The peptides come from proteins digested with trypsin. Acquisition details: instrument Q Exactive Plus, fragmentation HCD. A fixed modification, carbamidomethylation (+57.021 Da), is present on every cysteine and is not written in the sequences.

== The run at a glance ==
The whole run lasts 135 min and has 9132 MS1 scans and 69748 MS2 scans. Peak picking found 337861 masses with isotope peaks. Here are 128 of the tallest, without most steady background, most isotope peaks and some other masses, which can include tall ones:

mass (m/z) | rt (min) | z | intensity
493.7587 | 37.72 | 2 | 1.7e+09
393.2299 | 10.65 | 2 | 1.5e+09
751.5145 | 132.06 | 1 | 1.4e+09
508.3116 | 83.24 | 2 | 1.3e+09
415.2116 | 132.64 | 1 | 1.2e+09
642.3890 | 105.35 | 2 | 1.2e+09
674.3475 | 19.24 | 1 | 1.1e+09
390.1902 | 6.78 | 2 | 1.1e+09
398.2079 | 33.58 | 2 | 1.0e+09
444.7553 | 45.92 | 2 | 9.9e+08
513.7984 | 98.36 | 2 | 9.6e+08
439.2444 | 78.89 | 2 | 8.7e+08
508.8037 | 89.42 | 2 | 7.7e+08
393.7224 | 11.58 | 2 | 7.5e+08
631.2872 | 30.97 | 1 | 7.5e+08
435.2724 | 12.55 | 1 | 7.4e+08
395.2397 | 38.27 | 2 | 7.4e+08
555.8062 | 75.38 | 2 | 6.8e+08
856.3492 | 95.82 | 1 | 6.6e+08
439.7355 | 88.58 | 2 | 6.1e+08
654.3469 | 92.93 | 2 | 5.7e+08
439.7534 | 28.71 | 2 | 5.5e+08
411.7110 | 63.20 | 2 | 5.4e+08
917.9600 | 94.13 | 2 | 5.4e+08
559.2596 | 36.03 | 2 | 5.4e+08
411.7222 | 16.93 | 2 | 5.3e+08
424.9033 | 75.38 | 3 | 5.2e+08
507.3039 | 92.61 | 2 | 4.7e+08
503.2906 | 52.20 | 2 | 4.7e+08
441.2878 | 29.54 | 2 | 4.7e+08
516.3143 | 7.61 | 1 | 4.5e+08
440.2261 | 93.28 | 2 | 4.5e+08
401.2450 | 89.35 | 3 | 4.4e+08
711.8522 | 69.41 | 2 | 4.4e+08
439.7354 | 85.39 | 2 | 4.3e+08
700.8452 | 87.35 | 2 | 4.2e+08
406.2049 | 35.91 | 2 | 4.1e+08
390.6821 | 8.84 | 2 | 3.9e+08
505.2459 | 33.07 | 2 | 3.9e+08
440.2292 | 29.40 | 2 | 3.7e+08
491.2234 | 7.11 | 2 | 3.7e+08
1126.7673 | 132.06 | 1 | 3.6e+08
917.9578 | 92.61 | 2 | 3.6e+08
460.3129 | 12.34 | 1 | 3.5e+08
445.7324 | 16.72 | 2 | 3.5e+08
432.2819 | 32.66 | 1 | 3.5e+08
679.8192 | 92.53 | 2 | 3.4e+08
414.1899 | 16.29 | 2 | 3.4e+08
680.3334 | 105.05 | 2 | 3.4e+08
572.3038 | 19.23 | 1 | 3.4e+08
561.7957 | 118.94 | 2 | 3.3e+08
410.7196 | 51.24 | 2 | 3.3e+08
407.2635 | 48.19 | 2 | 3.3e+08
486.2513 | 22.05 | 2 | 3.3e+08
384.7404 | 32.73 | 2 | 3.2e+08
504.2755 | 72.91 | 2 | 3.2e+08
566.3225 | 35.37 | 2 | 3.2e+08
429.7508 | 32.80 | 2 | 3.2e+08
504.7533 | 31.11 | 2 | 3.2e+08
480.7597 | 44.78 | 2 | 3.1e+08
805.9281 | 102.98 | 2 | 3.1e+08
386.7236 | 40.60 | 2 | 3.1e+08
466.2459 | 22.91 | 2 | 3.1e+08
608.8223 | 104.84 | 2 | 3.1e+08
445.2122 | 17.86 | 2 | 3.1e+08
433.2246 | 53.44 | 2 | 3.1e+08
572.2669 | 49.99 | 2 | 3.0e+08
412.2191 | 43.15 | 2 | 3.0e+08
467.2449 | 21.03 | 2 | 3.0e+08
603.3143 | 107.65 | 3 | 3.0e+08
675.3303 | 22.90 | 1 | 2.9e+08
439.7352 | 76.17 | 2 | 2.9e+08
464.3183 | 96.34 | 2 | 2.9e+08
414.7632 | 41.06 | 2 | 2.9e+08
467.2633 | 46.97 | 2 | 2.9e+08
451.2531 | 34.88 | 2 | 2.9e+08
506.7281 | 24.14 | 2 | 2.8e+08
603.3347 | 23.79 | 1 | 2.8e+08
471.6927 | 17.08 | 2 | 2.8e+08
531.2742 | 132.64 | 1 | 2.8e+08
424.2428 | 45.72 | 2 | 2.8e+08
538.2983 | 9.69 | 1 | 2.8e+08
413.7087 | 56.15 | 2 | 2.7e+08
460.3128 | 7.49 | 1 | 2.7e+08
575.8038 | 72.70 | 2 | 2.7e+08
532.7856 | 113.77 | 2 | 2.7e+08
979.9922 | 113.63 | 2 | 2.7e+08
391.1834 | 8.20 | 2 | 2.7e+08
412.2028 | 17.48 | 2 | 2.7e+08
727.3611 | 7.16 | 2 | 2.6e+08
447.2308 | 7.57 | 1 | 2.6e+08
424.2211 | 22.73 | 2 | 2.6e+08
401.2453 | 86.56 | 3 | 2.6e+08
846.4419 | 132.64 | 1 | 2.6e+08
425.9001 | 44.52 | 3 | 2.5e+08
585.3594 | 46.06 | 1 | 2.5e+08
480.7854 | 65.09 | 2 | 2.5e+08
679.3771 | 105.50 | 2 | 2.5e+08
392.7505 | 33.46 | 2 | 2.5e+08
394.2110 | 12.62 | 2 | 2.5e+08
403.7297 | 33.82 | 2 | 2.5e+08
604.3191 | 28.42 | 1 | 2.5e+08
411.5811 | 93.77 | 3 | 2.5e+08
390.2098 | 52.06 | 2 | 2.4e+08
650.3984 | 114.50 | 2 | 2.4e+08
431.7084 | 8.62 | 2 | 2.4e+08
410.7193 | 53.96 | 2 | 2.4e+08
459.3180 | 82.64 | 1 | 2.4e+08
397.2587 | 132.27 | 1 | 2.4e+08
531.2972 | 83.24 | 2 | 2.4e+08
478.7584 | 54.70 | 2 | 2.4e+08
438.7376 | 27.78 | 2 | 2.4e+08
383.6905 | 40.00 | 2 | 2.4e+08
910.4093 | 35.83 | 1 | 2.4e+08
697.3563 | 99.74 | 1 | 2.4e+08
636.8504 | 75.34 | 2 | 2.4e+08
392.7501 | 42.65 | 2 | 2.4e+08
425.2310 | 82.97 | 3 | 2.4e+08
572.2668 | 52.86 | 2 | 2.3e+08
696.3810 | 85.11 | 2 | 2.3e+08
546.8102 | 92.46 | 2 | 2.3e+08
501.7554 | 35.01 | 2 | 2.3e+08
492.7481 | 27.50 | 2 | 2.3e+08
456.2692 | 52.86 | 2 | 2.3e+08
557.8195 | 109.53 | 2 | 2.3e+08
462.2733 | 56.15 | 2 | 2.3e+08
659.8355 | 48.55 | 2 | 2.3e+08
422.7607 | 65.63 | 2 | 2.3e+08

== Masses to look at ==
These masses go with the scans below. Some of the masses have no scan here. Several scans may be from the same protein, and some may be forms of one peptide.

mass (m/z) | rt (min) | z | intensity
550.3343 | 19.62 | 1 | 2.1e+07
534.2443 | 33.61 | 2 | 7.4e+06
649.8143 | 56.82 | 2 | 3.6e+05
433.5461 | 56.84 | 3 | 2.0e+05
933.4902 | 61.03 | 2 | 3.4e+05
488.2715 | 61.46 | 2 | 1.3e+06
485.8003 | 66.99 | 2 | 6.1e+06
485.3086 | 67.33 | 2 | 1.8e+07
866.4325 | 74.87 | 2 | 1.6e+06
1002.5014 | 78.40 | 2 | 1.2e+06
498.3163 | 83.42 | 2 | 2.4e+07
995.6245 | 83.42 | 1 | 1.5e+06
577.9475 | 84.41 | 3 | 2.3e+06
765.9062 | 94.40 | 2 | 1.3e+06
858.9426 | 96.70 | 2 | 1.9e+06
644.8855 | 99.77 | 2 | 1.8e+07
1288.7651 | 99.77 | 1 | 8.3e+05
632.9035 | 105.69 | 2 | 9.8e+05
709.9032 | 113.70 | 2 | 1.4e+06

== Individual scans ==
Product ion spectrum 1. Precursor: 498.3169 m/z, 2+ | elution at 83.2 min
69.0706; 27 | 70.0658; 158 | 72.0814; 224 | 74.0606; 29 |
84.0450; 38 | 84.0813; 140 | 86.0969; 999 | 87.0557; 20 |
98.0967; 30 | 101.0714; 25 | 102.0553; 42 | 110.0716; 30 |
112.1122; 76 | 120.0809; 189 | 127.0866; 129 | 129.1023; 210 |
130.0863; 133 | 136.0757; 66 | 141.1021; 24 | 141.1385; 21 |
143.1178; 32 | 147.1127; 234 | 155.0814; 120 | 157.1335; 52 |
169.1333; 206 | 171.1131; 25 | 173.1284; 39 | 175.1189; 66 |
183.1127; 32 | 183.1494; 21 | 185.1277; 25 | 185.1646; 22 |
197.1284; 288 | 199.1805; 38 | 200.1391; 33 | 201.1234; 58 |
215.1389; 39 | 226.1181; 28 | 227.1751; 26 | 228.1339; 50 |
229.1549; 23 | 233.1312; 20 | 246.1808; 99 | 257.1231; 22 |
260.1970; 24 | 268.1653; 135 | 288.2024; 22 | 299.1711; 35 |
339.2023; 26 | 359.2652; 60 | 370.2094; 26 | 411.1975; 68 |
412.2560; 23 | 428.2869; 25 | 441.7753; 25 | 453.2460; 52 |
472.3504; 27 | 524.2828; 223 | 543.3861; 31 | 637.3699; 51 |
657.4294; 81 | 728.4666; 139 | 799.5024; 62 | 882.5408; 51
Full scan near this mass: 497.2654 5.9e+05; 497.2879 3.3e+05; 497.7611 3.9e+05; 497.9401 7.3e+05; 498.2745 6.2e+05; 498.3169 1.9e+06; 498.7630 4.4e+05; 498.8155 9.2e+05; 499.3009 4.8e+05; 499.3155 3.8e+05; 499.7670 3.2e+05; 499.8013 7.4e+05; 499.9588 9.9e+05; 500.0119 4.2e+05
Peptide candidates: no confident match

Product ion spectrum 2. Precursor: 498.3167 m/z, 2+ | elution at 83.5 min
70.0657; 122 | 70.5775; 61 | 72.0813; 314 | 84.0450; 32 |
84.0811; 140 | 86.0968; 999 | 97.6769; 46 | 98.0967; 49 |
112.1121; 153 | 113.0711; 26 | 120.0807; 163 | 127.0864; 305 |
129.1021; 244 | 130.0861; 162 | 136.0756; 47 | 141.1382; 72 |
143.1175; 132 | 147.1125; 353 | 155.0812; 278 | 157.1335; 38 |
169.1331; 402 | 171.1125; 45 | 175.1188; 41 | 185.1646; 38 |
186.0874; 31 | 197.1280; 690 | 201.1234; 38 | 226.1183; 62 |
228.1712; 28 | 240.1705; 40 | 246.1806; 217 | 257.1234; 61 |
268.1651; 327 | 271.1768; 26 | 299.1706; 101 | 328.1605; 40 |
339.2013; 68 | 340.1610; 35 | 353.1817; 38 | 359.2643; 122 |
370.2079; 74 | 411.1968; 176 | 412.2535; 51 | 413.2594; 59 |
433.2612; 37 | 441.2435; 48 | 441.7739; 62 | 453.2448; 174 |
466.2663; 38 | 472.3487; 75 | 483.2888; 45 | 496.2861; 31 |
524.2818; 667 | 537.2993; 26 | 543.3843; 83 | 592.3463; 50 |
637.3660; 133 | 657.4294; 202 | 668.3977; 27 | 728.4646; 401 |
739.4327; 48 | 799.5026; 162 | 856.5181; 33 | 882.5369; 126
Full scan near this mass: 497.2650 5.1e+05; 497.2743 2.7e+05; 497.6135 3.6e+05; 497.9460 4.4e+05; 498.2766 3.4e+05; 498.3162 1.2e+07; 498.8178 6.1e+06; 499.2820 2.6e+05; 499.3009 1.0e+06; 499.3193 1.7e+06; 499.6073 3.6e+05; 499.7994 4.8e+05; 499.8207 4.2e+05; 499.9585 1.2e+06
Peptide candidates: {"[Delta:H(2)C(2)]-LGAANALLVK": 0.85, "something else": 0.15}
Annotated peaks: imm V (72.08), imm K-NH3 (84.08), imm L/I (86.10), a1 (112.11), y1-H2O (129.10), y1-NH3 (130.09), y1 (147.11), a2 (169.13), int(AN) (186.09), b2 (197.13), y2-H2O (228.17), a3 (240.17), y2 (246.18), int(AAN) (257.12), b3 (268.17), int(NAL) (299.17), int(AANA) (328.16), b4 (339.20), y3 (359.26), int(ANAL) (370.21), int(NALL) (412.25), b5 (453.24), y4 (472.35), a6 (496.29), b6 (524.28), y5 (543.38), b7 (637.37), y6 (657.43), y7 (728.46), y8 (799.50), y9 (856.52)

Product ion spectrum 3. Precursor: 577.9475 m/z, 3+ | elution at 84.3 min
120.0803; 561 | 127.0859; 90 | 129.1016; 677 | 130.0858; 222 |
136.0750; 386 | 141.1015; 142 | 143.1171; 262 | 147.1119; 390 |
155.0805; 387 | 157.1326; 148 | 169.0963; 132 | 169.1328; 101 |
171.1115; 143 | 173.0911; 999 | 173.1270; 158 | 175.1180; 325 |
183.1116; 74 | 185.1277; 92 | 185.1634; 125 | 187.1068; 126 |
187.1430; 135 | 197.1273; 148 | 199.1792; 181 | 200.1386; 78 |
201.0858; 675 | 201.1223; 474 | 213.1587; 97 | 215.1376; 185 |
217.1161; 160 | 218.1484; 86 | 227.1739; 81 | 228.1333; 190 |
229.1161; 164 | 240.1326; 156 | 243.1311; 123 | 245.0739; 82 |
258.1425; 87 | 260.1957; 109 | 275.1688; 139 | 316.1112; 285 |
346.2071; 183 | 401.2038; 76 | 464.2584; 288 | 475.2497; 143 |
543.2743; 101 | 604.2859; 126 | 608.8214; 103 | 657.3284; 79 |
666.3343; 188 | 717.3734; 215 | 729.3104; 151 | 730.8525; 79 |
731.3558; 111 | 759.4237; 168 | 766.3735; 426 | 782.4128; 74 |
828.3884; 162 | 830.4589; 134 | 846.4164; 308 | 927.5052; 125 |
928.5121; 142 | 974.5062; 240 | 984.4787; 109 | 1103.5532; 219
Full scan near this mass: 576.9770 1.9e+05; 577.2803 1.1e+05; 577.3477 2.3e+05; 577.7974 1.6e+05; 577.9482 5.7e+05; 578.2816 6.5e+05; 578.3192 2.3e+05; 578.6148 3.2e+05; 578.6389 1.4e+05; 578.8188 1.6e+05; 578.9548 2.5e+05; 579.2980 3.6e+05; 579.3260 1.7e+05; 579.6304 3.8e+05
Peptide candidates: {"AEAEDIQ[Deamidated]KQ[Deamidated]LEEAGAK": 0.99}
Annotated peaks: y1-H2O (129.10), y1-NH3 (130.09), y1 (147.11), a2 (173.09), y2-H2O (200.14), b2 (201.09), y2-NH3 (201.12), int(IQ[Deamidated]-CO) (215.14), y2 (218.15), int(DI) (229.12), int(IQ[Deamidated]) (243.13), int(ED) (245.07), y3-NH3 (258.14), y3 (275.17), int(AED) (316.11), y4 (346.21), y5 (475.25), y10-H2O^2 (543.27), y6 (604.29), y11^2 (608.82), y12-H2O^2 (657.33), y12^2 (666.33), y7 (717.37), y13^2 (730.85), y13^2 isotope (731.36), y14^2 (766.37), y8 (846.42), y9 (974.51), y10 (1103.55)

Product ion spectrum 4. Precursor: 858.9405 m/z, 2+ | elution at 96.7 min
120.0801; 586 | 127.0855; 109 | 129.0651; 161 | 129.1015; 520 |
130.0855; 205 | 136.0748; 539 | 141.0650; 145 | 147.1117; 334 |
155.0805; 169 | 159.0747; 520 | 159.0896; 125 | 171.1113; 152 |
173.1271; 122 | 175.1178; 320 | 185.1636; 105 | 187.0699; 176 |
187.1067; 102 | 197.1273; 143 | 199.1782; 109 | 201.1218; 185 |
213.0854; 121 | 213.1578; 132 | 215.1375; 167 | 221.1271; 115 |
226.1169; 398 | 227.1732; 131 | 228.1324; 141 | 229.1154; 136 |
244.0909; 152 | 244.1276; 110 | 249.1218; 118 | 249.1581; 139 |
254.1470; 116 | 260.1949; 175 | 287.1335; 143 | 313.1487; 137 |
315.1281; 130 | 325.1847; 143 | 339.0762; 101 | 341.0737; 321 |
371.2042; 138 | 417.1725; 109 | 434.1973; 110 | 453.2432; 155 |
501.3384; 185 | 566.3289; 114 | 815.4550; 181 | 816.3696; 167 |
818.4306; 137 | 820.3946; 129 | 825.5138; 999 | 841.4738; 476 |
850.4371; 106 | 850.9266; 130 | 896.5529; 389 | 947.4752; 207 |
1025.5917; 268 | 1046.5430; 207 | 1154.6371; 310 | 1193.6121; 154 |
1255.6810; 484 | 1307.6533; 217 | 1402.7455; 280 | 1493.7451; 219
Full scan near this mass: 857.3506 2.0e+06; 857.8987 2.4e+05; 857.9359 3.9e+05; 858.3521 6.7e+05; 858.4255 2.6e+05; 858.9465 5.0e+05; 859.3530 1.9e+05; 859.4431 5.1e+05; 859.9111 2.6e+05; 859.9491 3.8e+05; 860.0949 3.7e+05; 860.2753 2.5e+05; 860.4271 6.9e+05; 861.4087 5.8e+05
Peptide candidates: {"GAN[Deamidated]AFTEEAPQVQLLK": 0.98}
Annotated peaks: imm F (120.08), b2 (129.07), y1-H2O (129.10), y1-NH3 (130.09), y1 (147.11), b3 (244.09), y2 (260.19), a4 (287.13), b4 (315.13), int(PQV) (325.18), int(PQVQ) (453.24), y4 (501.34), int(PQVQL) (566.33), y7 (825.51), y8 (896.55), y9 (1025.59), y10 (1154.64), y11 (1255.68), y12 (1402.75)

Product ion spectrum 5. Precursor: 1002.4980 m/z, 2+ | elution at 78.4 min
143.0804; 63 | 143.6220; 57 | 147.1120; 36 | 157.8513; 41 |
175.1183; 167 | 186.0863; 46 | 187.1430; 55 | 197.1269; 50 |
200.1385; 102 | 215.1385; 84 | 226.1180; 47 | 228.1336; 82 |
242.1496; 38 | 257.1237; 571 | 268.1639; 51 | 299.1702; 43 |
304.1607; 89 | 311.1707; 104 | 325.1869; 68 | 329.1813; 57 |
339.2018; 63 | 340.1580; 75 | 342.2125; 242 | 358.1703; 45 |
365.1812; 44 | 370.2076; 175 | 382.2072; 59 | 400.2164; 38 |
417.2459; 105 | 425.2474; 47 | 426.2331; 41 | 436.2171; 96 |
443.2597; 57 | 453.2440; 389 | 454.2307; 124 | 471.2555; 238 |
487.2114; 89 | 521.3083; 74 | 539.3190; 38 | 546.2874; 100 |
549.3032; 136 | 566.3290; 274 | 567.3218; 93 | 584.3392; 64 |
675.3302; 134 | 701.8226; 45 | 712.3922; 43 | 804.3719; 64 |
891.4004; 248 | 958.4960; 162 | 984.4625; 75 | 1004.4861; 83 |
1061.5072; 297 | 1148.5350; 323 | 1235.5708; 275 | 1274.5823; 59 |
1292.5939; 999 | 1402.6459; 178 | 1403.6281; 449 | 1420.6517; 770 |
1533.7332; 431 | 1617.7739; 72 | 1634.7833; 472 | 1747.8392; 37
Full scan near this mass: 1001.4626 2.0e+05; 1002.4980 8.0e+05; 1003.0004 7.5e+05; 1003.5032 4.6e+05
Peptide candidates: {"AANITIQGSSGLSEEEIER": 0.99}
Annotated peaks: b2 (143.08), y1 (175.12), int(AN) (186.09), int(IT-CO) (187.14), int(IT-H2O) (197.13), int(NI-CO) (200.14), int(IT) (215.14), int(NI) (228.13), int(IQ) (242.15), b3 (257.12), int(ANI) (299.17), y2 (304.16), int(NIT-H2O) (311.17), int(NIT) (329.18), a4 (342.21), b4 (370.21), y3-NH3 (400.22), y3 (417.25), a5 (443.26), b5-H2O (453.24), b5-NH3 (454.23), b5 (471.26), y4 (546.29), b6-H2O (566.33), b6 (584.34), y5 (675.33), y13-H2O^2 (701.82), b7 (712.39), y6 (804.37), y7 (891.40), y8 (1004.49), y9 (1061.51), y10 (1148.54), y11 (1235.57), y12-H2O (1274.58), y12 (1292.59), y13-H2O (1402.65), y13-NH3 (1403.63), y13 (1420.65), y14 (1533.73), y15 (1634.78)

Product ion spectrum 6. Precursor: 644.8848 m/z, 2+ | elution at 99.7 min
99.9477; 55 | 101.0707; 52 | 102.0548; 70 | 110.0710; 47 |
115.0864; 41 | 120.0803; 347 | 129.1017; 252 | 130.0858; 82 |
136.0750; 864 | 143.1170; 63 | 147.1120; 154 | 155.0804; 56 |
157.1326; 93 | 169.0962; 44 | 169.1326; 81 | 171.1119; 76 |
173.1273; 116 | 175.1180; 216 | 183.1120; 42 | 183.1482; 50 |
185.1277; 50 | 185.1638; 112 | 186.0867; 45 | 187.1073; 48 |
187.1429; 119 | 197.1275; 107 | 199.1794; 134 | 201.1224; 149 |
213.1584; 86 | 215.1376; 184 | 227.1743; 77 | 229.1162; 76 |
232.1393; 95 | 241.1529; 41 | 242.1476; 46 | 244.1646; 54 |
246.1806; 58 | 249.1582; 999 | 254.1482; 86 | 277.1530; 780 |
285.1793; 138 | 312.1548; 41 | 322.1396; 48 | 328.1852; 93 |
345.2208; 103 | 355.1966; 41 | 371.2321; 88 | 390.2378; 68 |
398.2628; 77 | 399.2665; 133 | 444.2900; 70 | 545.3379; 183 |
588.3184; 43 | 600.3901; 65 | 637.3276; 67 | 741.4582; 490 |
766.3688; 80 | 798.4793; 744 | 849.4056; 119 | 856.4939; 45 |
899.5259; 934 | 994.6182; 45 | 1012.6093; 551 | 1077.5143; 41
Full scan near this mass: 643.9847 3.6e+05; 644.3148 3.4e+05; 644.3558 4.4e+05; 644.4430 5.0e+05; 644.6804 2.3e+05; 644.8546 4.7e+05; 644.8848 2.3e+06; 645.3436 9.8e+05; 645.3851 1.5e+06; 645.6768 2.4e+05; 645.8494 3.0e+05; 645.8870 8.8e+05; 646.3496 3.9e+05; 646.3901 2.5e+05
Peptide candidates: {"YLLTGPVTVIGR": 0.99}
Annotated peaks: imm Y (136.08), int(IG-CO) (143.12), int(GP) (155.08), int(PV-CO) (169.13), int(IG) (171.11), int(VT-CO) (173.13), y1 (175.12), int(VT-H2O) (183.11), int(VI-CO) (185.16), int(LT-CO) (187.14), int(PV) (197.13), int(LL-CO) (199.18), int(VT) (201.12), int(VI) (213.16), int(LT) (215.14), int(LL) (227.17), y2 (232.14), a2 (249.16), int(GPV) (254.15), b2 (277.15), y3 (345.22), int(TGPV) (355.20), y7^2 (371.23), b3 (390.24), y4 (444.29), y5 (545.34), y7 (741.46), y8 (798.48), y9 (899.53), y10 (1012.61)

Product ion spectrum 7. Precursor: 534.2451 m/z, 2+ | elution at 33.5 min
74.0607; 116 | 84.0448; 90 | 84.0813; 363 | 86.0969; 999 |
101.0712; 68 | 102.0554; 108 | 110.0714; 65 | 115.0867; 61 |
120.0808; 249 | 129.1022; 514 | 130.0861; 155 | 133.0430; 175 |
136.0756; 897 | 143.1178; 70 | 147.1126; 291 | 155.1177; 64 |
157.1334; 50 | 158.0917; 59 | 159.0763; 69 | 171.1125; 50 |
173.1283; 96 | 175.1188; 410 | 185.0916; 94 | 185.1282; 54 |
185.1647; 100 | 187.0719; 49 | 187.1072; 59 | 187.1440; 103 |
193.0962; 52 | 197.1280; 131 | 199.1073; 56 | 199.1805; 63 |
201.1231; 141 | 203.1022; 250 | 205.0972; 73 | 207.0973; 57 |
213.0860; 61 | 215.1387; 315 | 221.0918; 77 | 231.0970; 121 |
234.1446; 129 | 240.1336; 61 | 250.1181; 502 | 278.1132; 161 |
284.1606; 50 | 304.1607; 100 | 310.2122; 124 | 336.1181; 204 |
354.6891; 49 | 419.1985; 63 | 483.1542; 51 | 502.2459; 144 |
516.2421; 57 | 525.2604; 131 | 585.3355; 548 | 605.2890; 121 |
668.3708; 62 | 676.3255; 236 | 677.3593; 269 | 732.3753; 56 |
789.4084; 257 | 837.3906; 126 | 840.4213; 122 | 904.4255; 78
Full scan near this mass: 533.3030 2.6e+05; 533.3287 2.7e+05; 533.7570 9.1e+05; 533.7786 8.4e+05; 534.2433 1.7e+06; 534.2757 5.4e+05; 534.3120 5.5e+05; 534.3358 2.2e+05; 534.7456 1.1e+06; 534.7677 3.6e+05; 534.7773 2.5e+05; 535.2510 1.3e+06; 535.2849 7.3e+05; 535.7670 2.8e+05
Peptide candidates: {"YGDM[Oxidation]PALER": 0.99}
Annotated peaks: imm E-H2O (84.04), imm L/I (86.10), imm E (102.06), imm Y (136.08), y1-NH3 (158.09), y1 (175.12), a2 (193.10), b2 (221.09), y2 (304.16), b3 (336.12), b4 (483.15), parent-CH4SO^2 (502.25), y5 (585.34), y6-CH4SO (668.37), y6 (732.38), y8-CH4SO (840.42), y8 (904.43)

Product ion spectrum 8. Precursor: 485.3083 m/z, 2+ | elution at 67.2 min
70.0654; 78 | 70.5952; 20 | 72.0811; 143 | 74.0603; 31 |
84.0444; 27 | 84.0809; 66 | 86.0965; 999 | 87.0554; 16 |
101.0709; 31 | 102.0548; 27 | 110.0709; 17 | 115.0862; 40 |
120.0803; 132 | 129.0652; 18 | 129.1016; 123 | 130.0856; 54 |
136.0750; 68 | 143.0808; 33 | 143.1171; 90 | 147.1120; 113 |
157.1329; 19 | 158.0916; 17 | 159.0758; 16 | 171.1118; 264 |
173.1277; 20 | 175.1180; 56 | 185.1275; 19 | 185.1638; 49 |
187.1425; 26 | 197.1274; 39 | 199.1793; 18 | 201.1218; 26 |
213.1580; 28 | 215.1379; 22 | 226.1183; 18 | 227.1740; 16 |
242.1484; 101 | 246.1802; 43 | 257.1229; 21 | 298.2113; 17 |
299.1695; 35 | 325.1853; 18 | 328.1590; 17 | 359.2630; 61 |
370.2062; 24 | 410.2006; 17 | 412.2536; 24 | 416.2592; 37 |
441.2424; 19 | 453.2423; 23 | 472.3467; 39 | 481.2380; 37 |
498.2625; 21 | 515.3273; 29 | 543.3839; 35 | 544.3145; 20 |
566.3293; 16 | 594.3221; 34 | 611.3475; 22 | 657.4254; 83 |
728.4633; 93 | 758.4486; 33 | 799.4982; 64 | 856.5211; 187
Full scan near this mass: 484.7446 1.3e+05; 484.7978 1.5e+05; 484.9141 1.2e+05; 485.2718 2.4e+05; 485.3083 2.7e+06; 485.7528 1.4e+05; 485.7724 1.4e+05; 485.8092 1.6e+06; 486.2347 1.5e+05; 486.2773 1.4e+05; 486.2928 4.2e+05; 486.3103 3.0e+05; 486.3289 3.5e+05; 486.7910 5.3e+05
Against scan 2, this peptide measures about 26.02 Da lighter. Shared peaks include that scan's y2, y3, y4, y5, y6, y7, y8 and y9. Shifted by that mass: scan 2's b2 to 171.11, b3 to 242.15, b6 to 498.26, b7 to 611.35.
Peptide candidates: {"LGAANALLVK": 0.99}
Annotated peaks: imm V (72.08), imm K-NH3 (84.08), imm L/I (86.10), imm N (87.06), int(GA-CO) (101.07), int(AA-CO) (115.09), int(GA) (129.07), y1-H2O (129.10), y1-NH3 (130.09), int(AA) (143.08), a2 (143.12), y1 (147.11), int(AL-CO) (157.13), b2 (171.11), int(AL) (185.13), int(LV-CO) (185.16), int(LL-CO) (199.18), int(LV) (213.16), int(LL) (227.17), b3 (242.15), y2 (246.18), int(AAN) (257.12), int(ALL) (298.21), int(NAL) (299.17), int(AANA) (328.16), y3 (359.26), int(ANAL) (370.21), b5-NH3 (410.20), int(NALL) (412.25), y4 (472.35), b6-NH3 (481.24), b6 (498.26), y5 (543.38), b7-NH3 (594.32), b7 (611.35), y6 (657.43), y7 (728.46), y8 (799.50), y9 (856.52)

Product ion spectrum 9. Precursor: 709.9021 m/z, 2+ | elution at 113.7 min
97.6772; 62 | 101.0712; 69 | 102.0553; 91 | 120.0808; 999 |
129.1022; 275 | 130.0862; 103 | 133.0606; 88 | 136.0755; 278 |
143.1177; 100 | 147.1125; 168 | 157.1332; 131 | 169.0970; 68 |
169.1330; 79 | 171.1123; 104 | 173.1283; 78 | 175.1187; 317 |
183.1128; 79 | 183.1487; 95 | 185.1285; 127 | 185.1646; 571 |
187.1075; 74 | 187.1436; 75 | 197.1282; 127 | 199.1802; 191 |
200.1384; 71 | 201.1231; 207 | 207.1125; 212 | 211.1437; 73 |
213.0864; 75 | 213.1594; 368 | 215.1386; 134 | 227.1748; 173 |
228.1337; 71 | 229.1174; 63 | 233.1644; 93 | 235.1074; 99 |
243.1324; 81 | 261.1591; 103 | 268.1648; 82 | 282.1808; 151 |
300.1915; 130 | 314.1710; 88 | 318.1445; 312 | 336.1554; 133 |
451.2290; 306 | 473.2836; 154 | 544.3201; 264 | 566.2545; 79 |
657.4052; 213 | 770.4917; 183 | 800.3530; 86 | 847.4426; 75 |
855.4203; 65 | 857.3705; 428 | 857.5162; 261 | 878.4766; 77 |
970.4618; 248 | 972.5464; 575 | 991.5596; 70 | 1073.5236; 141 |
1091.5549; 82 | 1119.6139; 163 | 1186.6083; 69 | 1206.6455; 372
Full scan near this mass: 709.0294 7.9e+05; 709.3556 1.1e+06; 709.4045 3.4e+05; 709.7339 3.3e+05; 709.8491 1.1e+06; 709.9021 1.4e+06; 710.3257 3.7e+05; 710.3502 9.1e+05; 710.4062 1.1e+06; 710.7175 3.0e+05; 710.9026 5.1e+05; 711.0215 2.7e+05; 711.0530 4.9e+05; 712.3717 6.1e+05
Peptide candidates: {"VLSFDSLLAGLQR": 0.99}
Annotated peaks: imm Q (101.07), imm F (120.08), int(GL-CO) (143.12), int(LA-CO) (157.13), int(GL) (171.11), int(LS-CO) (173.13), y1 (175.12), int(LS-H2O) (183.11), int(LA) (185.13), a2 (185.16), int(LL-CO) (199.18), int(LS) (201.12), int(SF-CO) (207.11), b2 (213.16), int(LL) (227.17), int(SF) (235.11), b3-H2O (282.18), b3 (300.19), y4 (473.28), y5 (544.32), y6 (657.41), y7 (770.49), y8 (857.52), y9 (972.55), y10 (1119.61), y11 (1206.65)

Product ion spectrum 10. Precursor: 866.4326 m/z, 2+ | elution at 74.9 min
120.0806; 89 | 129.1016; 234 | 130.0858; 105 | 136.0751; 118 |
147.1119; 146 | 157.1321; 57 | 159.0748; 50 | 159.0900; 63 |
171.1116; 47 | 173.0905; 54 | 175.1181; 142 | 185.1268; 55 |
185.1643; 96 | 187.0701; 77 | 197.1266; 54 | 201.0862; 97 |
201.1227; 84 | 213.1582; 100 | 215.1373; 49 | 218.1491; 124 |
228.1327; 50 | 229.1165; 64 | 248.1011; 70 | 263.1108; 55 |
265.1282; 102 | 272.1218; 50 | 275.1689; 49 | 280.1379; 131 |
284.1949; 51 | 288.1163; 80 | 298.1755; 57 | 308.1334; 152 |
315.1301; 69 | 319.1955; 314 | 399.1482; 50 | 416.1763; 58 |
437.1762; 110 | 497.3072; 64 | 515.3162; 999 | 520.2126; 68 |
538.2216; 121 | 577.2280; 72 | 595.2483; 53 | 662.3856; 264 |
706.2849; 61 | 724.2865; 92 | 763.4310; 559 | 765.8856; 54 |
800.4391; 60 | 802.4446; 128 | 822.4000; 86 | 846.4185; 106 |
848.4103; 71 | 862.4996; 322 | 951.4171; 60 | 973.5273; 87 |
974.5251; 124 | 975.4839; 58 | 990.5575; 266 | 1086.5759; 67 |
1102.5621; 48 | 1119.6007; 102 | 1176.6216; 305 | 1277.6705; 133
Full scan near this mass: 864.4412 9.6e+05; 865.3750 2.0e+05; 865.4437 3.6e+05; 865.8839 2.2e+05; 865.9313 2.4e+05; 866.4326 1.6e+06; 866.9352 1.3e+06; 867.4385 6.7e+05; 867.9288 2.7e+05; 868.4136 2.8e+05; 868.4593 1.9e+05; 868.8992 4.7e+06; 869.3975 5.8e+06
Peptide candidates: {"AEAEDIQKQ[Deamidated]LEEAGAK picked at isotope +1": 0.65, "AEAEDIQ[Deamidated]KQLEEAGAK picked at isotope +1": 0.10, "something else": 0.25}
Annotated peaks, taking the likeliest candidate: y1-H2O (129.10), y1-NH3 (130.09), y1 (147.11), a2 (173.09), b2 (201.09), y2-NH3 (201.12), y2 (218.15), b3 (272.12), y3 (275.17), y14^2 (765.89), y8 (846.42), y9 (974.53), y10 (1102.56)

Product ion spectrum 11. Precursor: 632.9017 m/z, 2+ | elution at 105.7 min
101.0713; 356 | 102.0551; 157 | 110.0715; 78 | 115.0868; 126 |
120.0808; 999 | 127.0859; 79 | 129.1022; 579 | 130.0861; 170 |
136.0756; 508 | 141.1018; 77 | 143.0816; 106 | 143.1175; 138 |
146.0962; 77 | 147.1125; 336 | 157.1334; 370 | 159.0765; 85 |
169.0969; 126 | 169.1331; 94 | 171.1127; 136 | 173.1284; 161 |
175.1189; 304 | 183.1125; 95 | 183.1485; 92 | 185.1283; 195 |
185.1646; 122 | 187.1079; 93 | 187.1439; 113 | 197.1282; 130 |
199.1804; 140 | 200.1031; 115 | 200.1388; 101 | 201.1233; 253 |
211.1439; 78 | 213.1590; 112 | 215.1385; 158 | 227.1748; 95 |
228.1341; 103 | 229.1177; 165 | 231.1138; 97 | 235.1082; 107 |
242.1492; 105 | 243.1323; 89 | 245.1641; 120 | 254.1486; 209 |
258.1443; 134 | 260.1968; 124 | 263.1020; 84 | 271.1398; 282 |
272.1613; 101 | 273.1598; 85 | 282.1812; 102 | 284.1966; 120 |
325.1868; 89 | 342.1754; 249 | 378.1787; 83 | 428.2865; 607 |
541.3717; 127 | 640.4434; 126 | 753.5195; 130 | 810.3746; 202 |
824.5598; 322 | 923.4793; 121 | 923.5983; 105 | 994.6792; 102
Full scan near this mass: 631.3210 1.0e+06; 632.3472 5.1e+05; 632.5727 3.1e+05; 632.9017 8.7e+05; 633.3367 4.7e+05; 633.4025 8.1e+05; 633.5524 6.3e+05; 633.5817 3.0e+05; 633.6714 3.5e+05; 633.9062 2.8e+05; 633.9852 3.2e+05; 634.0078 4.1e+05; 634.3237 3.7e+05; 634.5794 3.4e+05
Peptide candidates: {"AAQAVALVLPALK": 0.99}
Annotated peaks: imm Q (101.07), a2 (115.09), y1-H2O (129.10), y1-NH3 (130.09), b2 (143.08), y1 (147.11), int(AVA) (242.15), y2 (260.20), b3 (271.14), int(LPA) (282.18), int(VAL) (284.20), b4 (342.18), y4 (428.29), y5 (541.37), y6 (640.44), y7 (753.52), y8 (824.56)

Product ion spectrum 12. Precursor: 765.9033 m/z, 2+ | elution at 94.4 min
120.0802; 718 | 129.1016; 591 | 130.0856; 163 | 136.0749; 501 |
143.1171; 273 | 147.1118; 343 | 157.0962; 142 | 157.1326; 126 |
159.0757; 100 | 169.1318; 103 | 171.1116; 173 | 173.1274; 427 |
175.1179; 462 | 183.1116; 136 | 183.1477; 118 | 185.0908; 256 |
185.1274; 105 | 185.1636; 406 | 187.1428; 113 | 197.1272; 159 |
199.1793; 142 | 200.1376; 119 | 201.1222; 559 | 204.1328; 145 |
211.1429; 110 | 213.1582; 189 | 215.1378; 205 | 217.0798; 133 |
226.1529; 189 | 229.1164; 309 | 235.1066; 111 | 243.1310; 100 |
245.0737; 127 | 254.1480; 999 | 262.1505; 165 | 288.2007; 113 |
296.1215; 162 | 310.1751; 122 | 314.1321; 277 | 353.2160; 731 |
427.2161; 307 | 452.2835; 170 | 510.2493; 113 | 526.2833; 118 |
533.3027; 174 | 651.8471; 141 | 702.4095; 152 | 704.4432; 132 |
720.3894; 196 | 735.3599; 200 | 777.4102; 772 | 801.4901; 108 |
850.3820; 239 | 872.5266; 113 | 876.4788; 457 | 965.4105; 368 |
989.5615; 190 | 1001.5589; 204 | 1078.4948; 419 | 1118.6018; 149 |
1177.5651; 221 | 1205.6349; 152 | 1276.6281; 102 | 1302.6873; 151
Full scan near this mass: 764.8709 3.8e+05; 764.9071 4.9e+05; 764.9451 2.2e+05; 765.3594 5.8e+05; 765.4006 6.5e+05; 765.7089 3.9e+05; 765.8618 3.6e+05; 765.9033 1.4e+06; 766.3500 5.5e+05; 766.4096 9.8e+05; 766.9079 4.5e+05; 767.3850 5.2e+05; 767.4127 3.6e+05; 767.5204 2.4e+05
Peptide candidates: {"VEPSELVGPIAEYK": 0.99}
Annotated peaks: y1-H2O (129.10), y1-NH3 (130.09), imm Y (136.07), y1 (147.11), a2 (201.12), b2 (229.12), int(VGP) (254.15), int(EPS-H2O) (296.12), y2 (310.18), int(EPS) (314.13), int(PSEL) (427.22), y4 (510.25), int(PSELV) (526.28), y12^2 (651.85), y6 (720.39), y7 (777.41), y8 (876.48), y9 (989.56), y10 (1118.60), y11 (1205.63), y12 (1302.69)

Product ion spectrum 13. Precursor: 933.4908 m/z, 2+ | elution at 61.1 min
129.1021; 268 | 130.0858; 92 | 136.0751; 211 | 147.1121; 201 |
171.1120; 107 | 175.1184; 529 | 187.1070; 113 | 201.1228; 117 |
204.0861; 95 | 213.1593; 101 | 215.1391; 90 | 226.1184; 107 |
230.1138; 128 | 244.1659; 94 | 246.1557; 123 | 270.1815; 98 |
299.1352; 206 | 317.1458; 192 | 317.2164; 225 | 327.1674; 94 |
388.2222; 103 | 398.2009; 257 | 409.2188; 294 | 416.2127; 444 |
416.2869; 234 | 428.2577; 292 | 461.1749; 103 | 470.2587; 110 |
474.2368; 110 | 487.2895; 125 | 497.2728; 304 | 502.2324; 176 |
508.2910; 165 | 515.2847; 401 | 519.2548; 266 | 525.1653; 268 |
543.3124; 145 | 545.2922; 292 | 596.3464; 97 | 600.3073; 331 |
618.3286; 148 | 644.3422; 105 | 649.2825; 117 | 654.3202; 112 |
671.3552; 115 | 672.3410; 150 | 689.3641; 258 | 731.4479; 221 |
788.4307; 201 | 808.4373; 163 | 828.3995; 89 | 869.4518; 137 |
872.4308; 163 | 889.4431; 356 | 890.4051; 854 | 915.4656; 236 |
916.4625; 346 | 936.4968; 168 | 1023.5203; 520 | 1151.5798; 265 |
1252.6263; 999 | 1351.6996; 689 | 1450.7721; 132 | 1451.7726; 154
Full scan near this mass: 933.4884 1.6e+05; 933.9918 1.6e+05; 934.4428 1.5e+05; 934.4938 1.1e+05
Peptide candidates: {"VSGTAVVTQSQSNVVYAR": 0.99}
Annotated peaks: imm Y (136.08), int(AV) (171.11), y1 (175.12), b2 (187.11), int(VT) (201.12), b3-H2O (226.12), int(TQ) (230.11), y2 (246.16), int(AVV) (270.18), int(TQS-H2O) (299.14), int(TQS) (317.15), b4-H2O (327.17), b5-H2O (398.20), y3 (409.22), b5 (416.21), a6 (487.29), b6-H2O (497.27), y4 (508.29), b6 (515.28), b7-H2O (596.35), y7 (808.44), y8 (936.50), y9 (1023.52), y10 (1151.58), y11 (1252.63), y12 (1351.70), y13 (1450.77), y13 isotope (1451.77)

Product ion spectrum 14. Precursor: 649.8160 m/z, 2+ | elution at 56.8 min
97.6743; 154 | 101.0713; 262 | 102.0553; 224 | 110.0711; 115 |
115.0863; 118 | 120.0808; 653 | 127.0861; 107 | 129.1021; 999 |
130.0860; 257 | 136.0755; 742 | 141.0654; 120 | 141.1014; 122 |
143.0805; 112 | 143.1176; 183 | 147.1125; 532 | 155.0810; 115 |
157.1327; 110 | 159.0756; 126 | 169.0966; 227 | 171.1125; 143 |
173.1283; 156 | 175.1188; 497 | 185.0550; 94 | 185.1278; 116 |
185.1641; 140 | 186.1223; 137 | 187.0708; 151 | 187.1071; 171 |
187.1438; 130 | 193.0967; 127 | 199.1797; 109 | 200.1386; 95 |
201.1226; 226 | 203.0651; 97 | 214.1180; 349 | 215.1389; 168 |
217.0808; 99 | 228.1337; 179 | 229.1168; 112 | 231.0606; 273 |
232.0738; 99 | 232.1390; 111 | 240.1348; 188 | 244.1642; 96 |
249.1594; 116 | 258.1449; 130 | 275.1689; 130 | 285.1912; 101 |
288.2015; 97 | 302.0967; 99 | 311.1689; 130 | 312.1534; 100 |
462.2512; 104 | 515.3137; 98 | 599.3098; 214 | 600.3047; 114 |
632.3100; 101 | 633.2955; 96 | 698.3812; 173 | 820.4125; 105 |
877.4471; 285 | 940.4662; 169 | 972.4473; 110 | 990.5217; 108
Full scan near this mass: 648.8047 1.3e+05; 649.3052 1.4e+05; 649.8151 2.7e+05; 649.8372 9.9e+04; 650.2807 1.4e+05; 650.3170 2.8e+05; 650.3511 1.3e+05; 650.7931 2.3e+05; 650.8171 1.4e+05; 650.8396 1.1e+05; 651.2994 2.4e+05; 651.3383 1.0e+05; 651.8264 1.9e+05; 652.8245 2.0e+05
Peptide candidates: {"N[Deamidated]N[Deamidated]ADALVHSVEK": 0.99}
Annotated peaks: imm E (102.06), imm H (110.07), y1-H2O (129.10), y1-NH3 (130.09), y1 (147.11), a2 (203.07), b2 (231.06), y2-H2O (258.14), b3 (302.10), y4 (462.25), y5 (599.31), y6 (698.38)

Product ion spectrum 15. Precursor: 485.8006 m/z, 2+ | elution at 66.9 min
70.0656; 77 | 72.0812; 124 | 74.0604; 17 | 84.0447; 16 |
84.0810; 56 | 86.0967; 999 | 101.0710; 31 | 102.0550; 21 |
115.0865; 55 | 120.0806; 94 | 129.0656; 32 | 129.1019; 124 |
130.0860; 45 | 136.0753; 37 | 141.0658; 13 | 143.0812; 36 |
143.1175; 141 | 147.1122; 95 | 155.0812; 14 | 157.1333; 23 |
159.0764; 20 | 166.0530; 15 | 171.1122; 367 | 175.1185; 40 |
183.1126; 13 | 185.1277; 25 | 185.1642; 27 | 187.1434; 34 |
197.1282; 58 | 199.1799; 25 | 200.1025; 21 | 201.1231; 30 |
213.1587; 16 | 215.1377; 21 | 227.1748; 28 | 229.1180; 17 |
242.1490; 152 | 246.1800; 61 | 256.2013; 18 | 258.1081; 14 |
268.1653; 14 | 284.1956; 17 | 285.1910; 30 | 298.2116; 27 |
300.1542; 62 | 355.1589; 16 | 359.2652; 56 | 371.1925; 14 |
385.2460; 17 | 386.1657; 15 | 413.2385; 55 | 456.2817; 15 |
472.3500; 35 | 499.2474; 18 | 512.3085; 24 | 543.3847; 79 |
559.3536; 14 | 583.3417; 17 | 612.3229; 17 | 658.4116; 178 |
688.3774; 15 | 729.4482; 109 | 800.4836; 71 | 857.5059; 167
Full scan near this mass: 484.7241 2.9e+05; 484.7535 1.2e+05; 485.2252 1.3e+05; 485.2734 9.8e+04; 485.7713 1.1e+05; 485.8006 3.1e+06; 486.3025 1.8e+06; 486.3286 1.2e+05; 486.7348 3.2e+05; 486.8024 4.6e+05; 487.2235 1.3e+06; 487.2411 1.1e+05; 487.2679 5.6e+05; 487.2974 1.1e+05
Against scan 8, the neutral mass is about 0.98 Da heavier. Recurring here: that scan's b2, b3, y1, y2, y3, y4 and y5. Shifted by that mass: that scan's b6 to 499.25, y6 to 658.41, y7 to 729.45, y8 to 800.48, y9 to 857.51.
Peptide candidates: {"LGAAN[Deamidated]ALLVK": 0.99}
Annotated peaks: imm V (72.08), imm K-NH3 (84.08), imm L/I (86.10), int(GA-CO) (101.07), int(AA-CO) (115.09), int(GA) (129.07), y1-H2O (129.10), y1-NH3 (130.09), int(AA) (143.08), a2 (143.12), y1 (147.11), int(AL-CO) (157.13), b2 (171.11), int(AL) (185.13), int(LV-CO) (185.16), int(LL-CO) (199.18), int(GAA) (200.10), int(LV) (213.16), int(LL) (227.17), b3 (242.15), y2 (246.18), int(AAN[Deamidated]) (258.11), int(ALL) (298.21), int(N[Deamidated]AL) (300.15), y3 (359.27), int(AN[Deamidated]AL) (371.19), int(N[Deamidated]ALL) (413.24), y4 (472.35), b6 (499.25), y5 (543.38), y6 (658.41), y7 (729.45), y8 (800.48), y9 (857.51)

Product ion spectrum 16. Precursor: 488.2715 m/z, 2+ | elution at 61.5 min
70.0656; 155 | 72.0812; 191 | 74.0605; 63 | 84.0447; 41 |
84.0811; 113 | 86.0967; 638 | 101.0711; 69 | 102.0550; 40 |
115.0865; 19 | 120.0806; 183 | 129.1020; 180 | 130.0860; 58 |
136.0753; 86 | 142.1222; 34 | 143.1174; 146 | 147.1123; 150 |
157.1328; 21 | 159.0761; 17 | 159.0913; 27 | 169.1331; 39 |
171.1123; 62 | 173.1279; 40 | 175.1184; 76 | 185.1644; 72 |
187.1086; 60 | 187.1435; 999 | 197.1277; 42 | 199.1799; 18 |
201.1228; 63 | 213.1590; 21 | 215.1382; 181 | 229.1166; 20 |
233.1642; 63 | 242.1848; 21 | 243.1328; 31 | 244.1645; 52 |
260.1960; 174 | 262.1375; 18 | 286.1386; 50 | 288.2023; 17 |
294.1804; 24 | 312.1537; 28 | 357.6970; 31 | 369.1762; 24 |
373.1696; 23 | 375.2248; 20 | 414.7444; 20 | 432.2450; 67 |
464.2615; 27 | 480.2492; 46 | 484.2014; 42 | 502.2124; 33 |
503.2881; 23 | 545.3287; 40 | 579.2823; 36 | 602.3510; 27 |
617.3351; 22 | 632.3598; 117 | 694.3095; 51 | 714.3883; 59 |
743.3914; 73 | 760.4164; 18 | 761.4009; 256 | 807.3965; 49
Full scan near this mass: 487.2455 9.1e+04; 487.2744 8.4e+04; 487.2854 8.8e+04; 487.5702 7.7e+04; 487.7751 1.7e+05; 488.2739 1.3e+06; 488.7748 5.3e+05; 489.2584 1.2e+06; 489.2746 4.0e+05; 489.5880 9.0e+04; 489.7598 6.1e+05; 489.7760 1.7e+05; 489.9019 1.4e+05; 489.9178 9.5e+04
Peptide candidates: {"TIESLGDLK": 0.99}
Annotated peaks: a1 (74.06), imm E-H2O (84.04), imm K-NH3 (84.08), imm L/I (86.10), imm E (102.06), y1-H2O (129.10), y1-NH3 (130.09), int(LG-CO) (143.12), y1 (147.11), int(LG) (171.11), int(SL-CO) (173.13), a2 (187.14), b2-H2O (197.13), int(SL) (201.12), b2 (215.14), int(DL) (229.12), y2-H2O (242.18), int(IE) (243.13), y2 (260.20), int(LGD) (286.14), int(SLGD) (373.17), y3 (375.22), y4 (432.25), y5 (545.33), y6 (632.36), y7-H2O (743.39), y7 (761.40)

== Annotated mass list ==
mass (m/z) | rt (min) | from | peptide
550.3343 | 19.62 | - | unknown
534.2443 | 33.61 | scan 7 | YGDM[Oxidation]PALER
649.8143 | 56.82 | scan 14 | N[Deamidated]N[Deamidated]ADALVHSVEK
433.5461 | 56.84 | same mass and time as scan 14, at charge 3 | N[Deamidated]N[Deamidated]ADALVHSVEK
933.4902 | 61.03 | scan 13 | VSGTAVVTQSQSNVVYAR
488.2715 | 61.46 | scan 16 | TIESLGDLK
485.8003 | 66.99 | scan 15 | LGAAN[Deamidated]ALLVK
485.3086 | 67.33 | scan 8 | LGAANALLVK
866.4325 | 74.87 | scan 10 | AEAEDIQKQ[Deamidated]LEEAGAK picked at isotope +1 (uncertain)
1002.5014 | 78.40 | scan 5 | AANITIQGSSGLSEEEIER
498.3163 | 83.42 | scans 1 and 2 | [Delta:H(2)C(2)]-LGAANALLVK
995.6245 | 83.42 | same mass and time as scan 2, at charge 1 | [Delta:H(2)C(2)]-LGAANALLVK
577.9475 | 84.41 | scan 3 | AEAEDIQ[Deamidated]KQ[Deamidated]LEEAGAK
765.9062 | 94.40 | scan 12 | VEPSELVGPIAEYK
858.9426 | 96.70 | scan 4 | GAN[Deamidated]AFTEEAPQVQLLK
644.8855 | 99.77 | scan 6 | YLLTGPVTVIGR
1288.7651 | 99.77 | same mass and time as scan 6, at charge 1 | YLLTGPVTVIGR
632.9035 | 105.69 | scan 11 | AAQAVALVLPALK
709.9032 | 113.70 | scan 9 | VLSFDSLLAGLQR